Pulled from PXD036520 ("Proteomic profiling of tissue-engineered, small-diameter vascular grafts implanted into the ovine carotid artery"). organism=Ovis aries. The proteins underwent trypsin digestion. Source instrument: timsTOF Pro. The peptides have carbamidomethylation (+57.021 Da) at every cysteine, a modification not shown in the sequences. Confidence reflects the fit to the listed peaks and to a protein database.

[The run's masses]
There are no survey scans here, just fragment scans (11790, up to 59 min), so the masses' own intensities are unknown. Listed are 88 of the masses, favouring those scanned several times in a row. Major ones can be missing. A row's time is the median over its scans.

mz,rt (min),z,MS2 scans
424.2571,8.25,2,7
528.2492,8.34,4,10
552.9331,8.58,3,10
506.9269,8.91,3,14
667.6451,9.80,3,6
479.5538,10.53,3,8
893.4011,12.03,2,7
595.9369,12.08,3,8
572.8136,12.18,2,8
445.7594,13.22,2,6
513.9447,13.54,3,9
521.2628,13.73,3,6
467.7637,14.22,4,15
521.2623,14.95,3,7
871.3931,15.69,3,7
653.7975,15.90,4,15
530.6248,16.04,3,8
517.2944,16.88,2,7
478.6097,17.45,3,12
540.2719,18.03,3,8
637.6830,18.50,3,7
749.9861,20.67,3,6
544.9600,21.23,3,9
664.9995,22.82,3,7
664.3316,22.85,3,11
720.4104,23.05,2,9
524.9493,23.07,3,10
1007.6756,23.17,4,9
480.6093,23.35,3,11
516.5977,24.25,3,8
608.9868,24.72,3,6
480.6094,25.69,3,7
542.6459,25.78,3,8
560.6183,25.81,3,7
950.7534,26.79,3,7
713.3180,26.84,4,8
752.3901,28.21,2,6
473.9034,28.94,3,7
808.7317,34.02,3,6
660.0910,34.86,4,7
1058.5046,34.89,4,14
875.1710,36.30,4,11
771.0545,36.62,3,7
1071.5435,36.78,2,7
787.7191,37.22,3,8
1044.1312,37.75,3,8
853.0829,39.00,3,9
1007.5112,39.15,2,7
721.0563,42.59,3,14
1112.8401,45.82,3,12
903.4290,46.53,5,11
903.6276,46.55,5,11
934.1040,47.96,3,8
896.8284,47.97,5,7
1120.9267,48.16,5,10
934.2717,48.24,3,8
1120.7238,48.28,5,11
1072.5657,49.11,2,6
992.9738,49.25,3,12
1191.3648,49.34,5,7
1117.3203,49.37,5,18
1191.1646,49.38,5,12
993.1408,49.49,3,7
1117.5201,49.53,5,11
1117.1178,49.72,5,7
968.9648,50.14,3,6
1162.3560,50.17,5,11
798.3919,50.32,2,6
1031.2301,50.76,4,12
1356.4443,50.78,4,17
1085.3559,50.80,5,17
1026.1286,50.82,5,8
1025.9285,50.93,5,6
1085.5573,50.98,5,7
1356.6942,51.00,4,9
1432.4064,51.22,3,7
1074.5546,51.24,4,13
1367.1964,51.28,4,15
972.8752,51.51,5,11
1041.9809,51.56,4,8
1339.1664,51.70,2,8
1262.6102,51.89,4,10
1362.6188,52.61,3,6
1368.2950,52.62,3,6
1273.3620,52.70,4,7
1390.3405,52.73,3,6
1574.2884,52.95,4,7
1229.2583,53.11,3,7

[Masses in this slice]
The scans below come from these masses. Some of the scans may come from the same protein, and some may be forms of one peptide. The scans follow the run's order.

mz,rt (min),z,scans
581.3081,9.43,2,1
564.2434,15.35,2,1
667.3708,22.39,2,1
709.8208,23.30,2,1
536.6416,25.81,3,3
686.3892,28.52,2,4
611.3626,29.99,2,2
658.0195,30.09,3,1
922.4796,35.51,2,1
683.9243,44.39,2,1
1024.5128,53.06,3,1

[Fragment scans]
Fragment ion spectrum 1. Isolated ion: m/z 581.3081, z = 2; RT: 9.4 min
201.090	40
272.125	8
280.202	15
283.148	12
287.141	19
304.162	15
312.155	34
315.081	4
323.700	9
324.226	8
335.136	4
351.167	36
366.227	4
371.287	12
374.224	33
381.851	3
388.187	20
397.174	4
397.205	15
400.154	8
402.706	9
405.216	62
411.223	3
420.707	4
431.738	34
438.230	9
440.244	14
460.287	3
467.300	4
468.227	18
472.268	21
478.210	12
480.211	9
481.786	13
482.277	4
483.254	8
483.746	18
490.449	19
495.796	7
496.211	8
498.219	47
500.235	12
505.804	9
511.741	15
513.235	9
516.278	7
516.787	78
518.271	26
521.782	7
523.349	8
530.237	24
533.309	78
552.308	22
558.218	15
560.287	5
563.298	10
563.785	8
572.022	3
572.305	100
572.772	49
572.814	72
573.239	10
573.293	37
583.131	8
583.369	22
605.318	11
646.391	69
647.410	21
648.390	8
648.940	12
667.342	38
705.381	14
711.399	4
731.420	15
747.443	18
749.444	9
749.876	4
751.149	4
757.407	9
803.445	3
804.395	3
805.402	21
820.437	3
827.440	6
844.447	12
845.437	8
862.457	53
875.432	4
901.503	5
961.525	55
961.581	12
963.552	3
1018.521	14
Fragment matches:
- b2, 201.090
- y2-NH3, 287.141
- y2, 304.162
- y5^2+, 323.700
- y6^2+, 374.224
- y3-NH3, 388.187
- b4-H2O, 397.174
- y3, 405.216
- y7^2+, 431.738
- y8-H2O^2+, 472.268
- b5-H2O, 498.219
- y4-NH3, 516.278
- y9^2+, 516.787
- y4, 533.309
- prec-H2O^2+, 572.305
- y5, 646.391
- y6, 747.443
- b7, 757.407
- y7-H2O, 844.447
- y7-NH3, 845.437
- y7, 862.457
- y8, 961.525
Top candidate: EAVDTLKTER
Posterior probability: 99%
Lower-ranked matches: none found
Source protein: Adenosine deaminase (JEQ12_004663, A0A6P7EPD6)

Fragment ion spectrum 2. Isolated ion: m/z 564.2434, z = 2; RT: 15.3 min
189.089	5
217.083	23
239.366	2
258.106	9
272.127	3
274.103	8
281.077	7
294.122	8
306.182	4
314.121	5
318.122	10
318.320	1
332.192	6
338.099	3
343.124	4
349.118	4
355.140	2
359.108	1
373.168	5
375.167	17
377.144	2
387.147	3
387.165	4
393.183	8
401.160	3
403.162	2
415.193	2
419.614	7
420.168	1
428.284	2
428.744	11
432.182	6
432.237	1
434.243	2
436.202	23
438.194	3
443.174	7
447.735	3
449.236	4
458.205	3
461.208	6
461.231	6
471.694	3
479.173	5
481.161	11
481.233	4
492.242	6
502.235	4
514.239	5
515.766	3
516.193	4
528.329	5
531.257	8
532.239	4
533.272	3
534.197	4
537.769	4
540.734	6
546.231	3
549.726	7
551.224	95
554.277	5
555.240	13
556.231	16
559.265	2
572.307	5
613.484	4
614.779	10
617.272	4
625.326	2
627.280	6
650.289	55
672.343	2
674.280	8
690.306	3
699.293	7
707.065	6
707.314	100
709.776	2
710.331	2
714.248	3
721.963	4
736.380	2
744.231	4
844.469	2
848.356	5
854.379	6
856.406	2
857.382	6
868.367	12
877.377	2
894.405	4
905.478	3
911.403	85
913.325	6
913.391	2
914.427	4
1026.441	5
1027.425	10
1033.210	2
Fragment matches:
- a2, 189.089
- b2, 217.083
- b3, 274.103
- y2-NH3, 318.122
- internal DGFG, 377.144
- b4-H2O, 403.162
- y3, 436.202
- y4-NH3, 534.197
- y4, 551.224
- prec-H2O^2+, 555.240
- y5, 650.289
- b7-H2O, 674.280
- y6, 707.314
- y7, 854.379
- y8, 911.403
- y9, 1026.441
Top candidate: TDGFGVDTCR
Posterior probability: 99%
Lower-ranked matches: none found
Source protein: Calpain small subunit 1 (CAPNS1, A0AC11E1T4)

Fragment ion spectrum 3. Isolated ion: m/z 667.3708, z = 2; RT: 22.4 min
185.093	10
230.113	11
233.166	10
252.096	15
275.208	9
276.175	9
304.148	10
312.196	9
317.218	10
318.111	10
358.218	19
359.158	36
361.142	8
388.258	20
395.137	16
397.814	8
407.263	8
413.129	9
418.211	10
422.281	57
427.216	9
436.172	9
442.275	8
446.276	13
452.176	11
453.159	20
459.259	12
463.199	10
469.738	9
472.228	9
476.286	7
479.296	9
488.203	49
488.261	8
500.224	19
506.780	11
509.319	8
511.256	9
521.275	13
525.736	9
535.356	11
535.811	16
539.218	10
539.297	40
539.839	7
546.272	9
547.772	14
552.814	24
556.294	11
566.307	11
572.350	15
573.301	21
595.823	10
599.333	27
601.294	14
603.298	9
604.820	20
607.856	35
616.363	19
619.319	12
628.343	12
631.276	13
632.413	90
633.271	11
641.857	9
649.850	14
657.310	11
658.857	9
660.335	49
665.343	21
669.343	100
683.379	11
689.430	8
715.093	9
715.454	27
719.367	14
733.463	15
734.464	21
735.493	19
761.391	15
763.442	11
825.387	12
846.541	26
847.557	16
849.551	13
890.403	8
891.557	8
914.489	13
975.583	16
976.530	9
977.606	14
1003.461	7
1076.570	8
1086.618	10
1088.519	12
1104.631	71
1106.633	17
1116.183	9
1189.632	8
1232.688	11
Fragment matches:
- b2, 230.113
- y2, 275.208
- b3, 359.158
- y3, 422.281
- internal TPLF, 459.259
- y8-H2O^2+, 479.296
- b4, 488.203
- y4, 535.356
- y9^2+, 552.814
- b5, 601.294
- y5, 632.413
- prec-NH3^2+, 658.857
- y6-H2O, 715.454
- y6, 733.463
- y7, 846.541
- y8, 975.583
- y9-H2O, 1086.618
- y9, 1104.631
- y10, 1232.688
Top candidate: TQEELTPLFKK
Posterior probability: 99%
Lower-ranked matches: none found
Source protein: Apolipoprotein A-II (JEQ12_001099, A0A6P3E7G9)

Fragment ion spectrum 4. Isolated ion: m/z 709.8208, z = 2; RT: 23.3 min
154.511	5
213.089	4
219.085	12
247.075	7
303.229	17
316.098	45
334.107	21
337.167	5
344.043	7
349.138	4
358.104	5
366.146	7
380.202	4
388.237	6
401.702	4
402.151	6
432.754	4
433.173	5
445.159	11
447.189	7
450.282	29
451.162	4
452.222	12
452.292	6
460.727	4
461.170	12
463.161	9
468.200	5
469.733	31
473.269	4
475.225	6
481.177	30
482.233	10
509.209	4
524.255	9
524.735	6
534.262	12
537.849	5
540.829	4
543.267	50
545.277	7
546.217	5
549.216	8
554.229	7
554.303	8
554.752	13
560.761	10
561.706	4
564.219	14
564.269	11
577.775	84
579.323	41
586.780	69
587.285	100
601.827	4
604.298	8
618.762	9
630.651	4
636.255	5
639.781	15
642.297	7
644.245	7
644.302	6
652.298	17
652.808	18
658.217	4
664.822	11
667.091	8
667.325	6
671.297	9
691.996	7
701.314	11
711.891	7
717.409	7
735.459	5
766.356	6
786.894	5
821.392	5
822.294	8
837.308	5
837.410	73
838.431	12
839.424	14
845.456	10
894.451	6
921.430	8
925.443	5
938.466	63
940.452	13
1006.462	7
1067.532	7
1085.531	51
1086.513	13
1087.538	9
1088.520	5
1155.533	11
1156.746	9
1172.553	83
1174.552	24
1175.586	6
Fragment matches:
- b2, 247.075
- b3-H2O, 316.098
- b3, 334.107
- internal MSF, 366.146
- y3, 450.282
- y7-H2O^2+, 460.727
- b4-H2O, 463.161
- y7^2+, 469.733
- b4, 481.177
- y8-H2O^2+, 534.262
- y8^2+, 543.267
- b5-H2O, 564.219
- y9-H2O^2+, 577.775
- y4, 579.323
- y9^2+, 586.780
- y9^2+ isotope, 587.285
- y10^2+, 652.298
- prec-NH3^2+, 701.314
- b7-H2O, 822.294
- y6, 837.410
- y7-NH3, 921.430
- y7, 938.466
- y8-H2O, 1067.532
- y8, 1085.531
- y9-NH3, 1155.533
- y9, 1172.553
Top candidate: DMSFTEEEFKR
Posterior probability: 99%
Lower-ranked matches: none found
Source protein: Adenosine deaminase (JEQ12_004663, A0A6P7EPD6)

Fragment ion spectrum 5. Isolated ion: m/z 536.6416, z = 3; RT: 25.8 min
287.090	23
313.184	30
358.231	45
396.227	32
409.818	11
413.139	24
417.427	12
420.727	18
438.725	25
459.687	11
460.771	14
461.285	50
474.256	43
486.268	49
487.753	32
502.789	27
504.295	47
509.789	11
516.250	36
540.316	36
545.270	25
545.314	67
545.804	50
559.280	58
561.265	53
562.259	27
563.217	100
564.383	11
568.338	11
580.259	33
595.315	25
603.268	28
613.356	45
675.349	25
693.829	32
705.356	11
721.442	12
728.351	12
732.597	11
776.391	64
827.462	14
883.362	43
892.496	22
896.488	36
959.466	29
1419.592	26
Fragment matches:
- b10^2+, 509.789
- b11^2+, 545.314
- y10^2+, 545.804
Top candidate: ALHVPKAPGFAQMLK
Posterior probability: 60%
Lower-ranked matches: none found
Source protein: Chaperonin containing TCP1 subunit 8 (CCT8, A0AC11AS94), if the peptide is right

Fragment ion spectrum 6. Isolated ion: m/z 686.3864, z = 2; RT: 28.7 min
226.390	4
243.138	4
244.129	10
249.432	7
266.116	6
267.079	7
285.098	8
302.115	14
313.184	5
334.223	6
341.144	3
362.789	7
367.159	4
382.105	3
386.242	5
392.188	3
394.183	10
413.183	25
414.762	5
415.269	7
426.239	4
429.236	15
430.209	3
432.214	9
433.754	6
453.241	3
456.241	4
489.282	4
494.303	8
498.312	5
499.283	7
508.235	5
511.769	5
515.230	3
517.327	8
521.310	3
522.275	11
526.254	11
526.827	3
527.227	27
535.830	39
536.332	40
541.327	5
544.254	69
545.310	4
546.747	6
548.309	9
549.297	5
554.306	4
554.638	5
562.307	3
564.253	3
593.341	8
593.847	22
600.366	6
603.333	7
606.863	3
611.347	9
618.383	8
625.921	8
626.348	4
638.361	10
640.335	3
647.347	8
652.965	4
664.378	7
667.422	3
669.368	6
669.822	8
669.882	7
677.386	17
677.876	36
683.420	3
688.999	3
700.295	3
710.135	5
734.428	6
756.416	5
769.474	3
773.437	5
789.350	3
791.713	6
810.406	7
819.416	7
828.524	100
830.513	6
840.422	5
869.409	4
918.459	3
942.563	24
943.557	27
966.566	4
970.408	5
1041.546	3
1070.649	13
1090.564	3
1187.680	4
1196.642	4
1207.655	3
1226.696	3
Fragment matches:
- internal DK, 244.129
- b2, 302.115
- y4-H2O, 386.242
- b3-NH3, 413.183
- y8^2+, 414.762
- b3, 430.209
- b9-NH3^2+, 511.769
- y5, 517.327
- y10-H2O^2+, 526.827
- b4-NH3, 527.227
- y10^2+, 535.830
- y10^2+ isotope, 536.332
- b4, 544.254
- y11^2+, 593.341
- y6-H2O, 600.366
- y6, 618.383
- prec-H2O^2+, 677.386
- prec-NH3^2+, 677.876
- y8, 828.524
- y9, 942.563
- y10, 1070.649
- b11-H2O, 1207.655
Top candidate: WDKNPLTLASVK
Posterior probability: 99%
Lower-ranked matches: none found
Source protein: Uncharacterized protein (JEQ12_017346, A0A6P3YJM8)

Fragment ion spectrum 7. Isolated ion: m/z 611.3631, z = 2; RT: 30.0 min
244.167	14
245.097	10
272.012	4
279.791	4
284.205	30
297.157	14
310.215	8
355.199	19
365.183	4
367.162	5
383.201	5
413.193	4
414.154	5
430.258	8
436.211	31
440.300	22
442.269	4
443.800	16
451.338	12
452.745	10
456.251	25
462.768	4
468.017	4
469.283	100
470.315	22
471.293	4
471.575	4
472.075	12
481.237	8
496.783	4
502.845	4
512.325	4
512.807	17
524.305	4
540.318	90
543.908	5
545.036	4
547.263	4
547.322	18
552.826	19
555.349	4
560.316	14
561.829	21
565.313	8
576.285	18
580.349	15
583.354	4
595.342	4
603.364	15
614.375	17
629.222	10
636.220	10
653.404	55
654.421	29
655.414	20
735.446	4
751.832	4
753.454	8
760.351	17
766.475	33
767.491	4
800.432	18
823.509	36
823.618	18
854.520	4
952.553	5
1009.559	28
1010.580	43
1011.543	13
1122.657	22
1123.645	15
Fragment matches:
- y2, 244.167
- internal APQ, 297.157
- y3-NH3, 355.199
- b5, 456.251
- y4, 469.283
- y10-NH3^2+, 496.783
- y5, 540.318
- y11-H2O^2+, 552.826
- y11^2+, 561.829
- y6, 653.404
- b8-H2O, 735.446
- b8, 753.454
- y8, 823.509
- y9, 952.553
- y11, 1122.657
Top candidate: VLGEGLLAPQPK
Posterior probability: 99%
Lower-ranked matches: none found
Source protein: Leucine rich alpha-2-glycoprotein 1 (LRG1, A0AC11BQ98)

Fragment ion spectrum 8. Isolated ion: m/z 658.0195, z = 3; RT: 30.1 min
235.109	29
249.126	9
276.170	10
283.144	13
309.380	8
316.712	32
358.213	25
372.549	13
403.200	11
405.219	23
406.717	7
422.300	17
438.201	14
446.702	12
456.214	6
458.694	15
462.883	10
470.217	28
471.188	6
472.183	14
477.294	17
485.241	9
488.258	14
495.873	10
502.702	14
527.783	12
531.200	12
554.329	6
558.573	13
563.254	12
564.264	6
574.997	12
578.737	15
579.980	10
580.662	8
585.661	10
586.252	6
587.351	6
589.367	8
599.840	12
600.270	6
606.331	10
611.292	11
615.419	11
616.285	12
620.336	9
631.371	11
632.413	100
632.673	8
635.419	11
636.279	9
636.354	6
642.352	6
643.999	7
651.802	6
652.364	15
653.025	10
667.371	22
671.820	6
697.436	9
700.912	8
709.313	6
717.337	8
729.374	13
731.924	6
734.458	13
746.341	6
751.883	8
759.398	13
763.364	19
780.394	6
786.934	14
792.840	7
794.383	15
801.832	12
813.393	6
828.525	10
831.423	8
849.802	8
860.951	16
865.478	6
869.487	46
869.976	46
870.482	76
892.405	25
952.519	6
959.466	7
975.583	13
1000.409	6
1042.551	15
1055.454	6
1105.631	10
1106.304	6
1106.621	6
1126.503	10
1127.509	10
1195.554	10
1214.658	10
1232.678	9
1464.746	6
Against scan 3, the neutral mass is about 638.31 Da heavier. Recurring here: that scan's y5, y8 and y10. Shifted by that mass: that scan's b4 to 1126.503 (b9 here).
Fragment matches:
- b2, 235.109
- y5^2+, 316.712
- internal PLF, 358.213
- b10-H2O^2+, 611.292
- y5, 632.413
- y11^2+, 667.371
- y13-H2O^2+, 786.934
- y7-H2O, 828.525
- y14-NH3^2+, 860.951
- y14^2+, 869.487
- y8, 975.583
- b9, 1126.503
- b9 isotope, 1127.509
- y10-H2O, 1214.658
- y10, 1232.678
Top candidate: AYFEKTQEELTPLFKK
Posterior probability: 90%
Lower-ranked matches: none found
Source protein: Apolipoprotein A-II (JEQ12_001099, A0A6P3E7G9)

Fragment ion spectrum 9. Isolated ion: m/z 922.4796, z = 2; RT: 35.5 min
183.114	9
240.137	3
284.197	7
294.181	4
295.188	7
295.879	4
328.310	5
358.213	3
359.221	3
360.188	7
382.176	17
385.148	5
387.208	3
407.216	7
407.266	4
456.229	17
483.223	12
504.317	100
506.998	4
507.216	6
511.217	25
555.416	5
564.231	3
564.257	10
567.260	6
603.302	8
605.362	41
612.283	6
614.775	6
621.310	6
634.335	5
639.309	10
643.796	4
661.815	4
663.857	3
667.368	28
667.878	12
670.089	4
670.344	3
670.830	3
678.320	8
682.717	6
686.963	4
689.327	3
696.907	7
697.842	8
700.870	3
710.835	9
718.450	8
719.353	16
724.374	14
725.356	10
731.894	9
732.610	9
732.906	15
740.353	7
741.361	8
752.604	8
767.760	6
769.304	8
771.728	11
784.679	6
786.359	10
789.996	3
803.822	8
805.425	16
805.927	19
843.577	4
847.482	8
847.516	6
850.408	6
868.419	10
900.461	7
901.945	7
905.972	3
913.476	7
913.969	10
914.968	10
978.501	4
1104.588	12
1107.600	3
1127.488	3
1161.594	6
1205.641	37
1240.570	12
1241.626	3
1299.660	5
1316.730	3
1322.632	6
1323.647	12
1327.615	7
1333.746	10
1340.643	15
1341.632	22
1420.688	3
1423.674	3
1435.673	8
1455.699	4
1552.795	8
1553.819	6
Against scan 8, this peptide measures about 128.09 Da lighter. Shifted by that mass, divided by the ion's charge: that scan's y5 to 504.317 (y4 here), y8 to 847.482 (y7 here), y10 to 1104.588 (y9 here), y14^2+ to 805.425 (y13^2+ here).
Fragment matches:
- y2, 294.181
- internal PLF, 358.213
- b3, 382.176
- y3, 407.266
- a4, 483.223
- y4, 504.317
- b4, 511.217
- y5, 605.362
- b5-H2O, 621.310
- b5, 639.309
- b11-H2O^2+, 661.815
- y11^2+, 667.368
- b11^2+, 670.830
- b12-NH3^2+, 710.835
- y6, 718.450
- b12^2+, 719.353
- y12^2+, 731.894
- b6, 740.353
- y13^2+, 805.425
- y13^2+ isotope, 805.927
- y7, 847.482
- b7-H2O, 850.408
- b7, 868.419
- prec-H2O^2+, 913.476
- prec-NH3^2+, 913.969
- y9, 1104.588
- y10, 1205.641
- y11-NH3, 1316.730
- b11-H2O, 1322.632
- y11, 1333.746
- b11, 1340.643
- b12-NH3, 1420.688
Top candidate: AYFEKTQEELTPLFK
Posterior probability: 99%
Lower-ranked matches: none found
Source protein: Apolipoprotein A-II (JEQ12_001099, A0A6P3E7G9)

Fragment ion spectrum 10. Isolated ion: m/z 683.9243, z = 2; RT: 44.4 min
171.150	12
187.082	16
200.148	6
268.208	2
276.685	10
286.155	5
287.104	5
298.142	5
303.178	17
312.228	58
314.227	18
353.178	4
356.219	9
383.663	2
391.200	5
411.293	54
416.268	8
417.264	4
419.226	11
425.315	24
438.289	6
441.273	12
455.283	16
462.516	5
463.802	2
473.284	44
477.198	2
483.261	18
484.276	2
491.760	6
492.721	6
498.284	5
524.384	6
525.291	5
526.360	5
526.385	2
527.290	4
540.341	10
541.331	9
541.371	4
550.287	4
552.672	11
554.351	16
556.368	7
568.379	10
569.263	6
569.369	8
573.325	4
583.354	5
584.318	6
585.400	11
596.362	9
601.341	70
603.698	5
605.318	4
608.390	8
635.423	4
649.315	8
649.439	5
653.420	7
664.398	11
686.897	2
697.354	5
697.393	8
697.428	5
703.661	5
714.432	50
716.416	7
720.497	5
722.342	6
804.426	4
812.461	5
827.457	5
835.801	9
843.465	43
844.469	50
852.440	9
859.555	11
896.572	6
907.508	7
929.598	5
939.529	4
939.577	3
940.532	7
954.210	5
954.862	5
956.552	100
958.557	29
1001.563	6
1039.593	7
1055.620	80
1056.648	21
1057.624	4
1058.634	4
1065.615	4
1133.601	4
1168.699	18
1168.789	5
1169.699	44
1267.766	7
Fragment matches:
- a2, 171.150
- y2-NH3, 286.155
- y2, 303.178
- b3, 312.228
- internal LEL, 356.219
- b4, 411.293
- y3, 416.268
- internal VLVL, 425.315
- internal LVLE, 455.283
- y4, 473.284
- internal LELQ, 484.276
- b5, 524.384
- y5-NH3, 584.318
- y5, 601.341
- b6-H2O, 635.423
- b6, 653.420
- y6-NH3, 697.393
- y6, 714.432
- y7, 843.465
- y8-NH3, 939.529
- y8, 956.552
- y9, 1055.620
- y10, 1168.699
- y11, 1267.766
Top candidate: VVLVLELQGLQR
Posterior probability: 99%
Lower-ranked matches: none found
Source protein: Glucosidase II alpha subunit (GANAB, A0AC11C942)

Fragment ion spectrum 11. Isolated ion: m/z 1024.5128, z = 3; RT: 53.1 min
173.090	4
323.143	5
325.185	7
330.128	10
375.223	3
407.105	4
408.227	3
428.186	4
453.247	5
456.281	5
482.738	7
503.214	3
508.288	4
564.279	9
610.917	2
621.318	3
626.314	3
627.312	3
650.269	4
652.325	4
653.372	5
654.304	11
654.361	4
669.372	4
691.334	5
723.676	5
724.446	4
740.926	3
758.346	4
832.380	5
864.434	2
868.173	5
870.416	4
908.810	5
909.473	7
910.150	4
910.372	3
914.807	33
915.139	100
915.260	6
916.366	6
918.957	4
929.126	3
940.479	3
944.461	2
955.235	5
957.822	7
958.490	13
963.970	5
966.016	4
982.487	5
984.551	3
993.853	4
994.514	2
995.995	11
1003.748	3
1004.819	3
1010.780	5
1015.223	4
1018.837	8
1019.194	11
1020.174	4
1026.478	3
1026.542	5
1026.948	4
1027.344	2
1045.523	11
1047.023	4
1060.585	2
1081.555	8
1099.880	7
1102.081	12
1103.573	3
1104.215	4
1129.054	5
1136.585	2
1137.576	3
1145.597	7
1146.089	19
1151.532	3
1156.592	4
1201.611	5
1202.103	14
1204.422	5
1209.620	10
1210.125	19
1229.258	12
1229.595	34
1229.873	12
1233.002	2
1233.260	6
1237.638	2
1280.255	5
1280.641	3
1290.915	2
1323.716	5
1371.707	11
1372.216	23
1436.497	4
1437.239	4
Fragment matches:
- a2, 173.090
- b3, 330.128
- y3, 375.223
- a6, 626.314
- b6, 654.304
- y24^3+, 914.807
- y24^3+ isotope, 915.139
- y25^3+, 957.822
- b9, 982.487
- y17^2+, 995.995
- prec-NH3^3+, 1018.837
- y18^2+, 1045.523
- b10, 1081.555
- y19^2+, 1102.081
- y20-H2O^2+, 1136.585
- y10, 1137.576
- y20^2+, 1145.597
- y21^2+, 1209.620
- y21^2+ isotope, 1210.125
- y24^2+, 1371.707
- y24^2+ isotope, 1372.216
Top candidate: AEEPNLQSLVSQYFQTVADYGKDLVEK
Posterior probability: 85%
Lower-ranked matches: none found
Source protein: Apolipoprotein A-II (JEQ12_001099, A0A6P3E7G9)

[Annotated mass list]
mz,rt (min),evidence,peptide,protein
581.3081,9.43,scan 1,EAVDTLKTER,Adenosine deaminase (A0A6P7EPD6)
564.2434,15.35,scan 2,TDGFGVDTCR,CAPNS1
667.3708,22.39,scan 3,TQEELTPLFKK,Apolipoprotein A-II (A0A6P3E7G9)
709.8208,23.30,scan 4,DMSFTEEEFKR,Adenosine deaminase (A0A6P7EPD6)
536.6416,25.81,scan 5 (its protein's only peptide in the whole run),ALHVPKAPGFAQMLK (uncertain),"CCT8, if the peptide is right (rests on one peptide)"
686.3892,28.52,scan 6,WDKNPLTLASVK,Uncharacterized protein (A0A6P3YJM8)
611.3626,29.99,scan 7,VLGEGLLAPQPK,LRG1
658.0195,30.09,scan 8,AYFEKTQEELTPLFKK,Apolipoprotein A-II (A0A6P3E7G9)
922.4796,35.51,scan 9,AYFEKTQEELTPLFK,Apolipoprotein A-II (A0A6P3E7G9)
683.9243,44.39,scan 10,VVLVLELQGLQR,GANAB
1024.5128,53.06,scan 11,AEEPNLQSLVSQYFQTVADYGKDLVEK,Apolipoprotein A-II (A0A6P3E7G9)

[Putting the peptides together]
- Scans 1 and 4: 2 peptides of Adenosine deaminase (JEQ12_004663, A0A6P7EPD6). These scans cover residues 226-235 and 314-324 of its 360 residues.
- Scans 3, 8, 9 and 11: 4 peptides of Apolipoprotein A-II (JEQ12_001099, A0A6P3E7G9). These scans cover residues 25-51 and 63-78 of its 100 residues.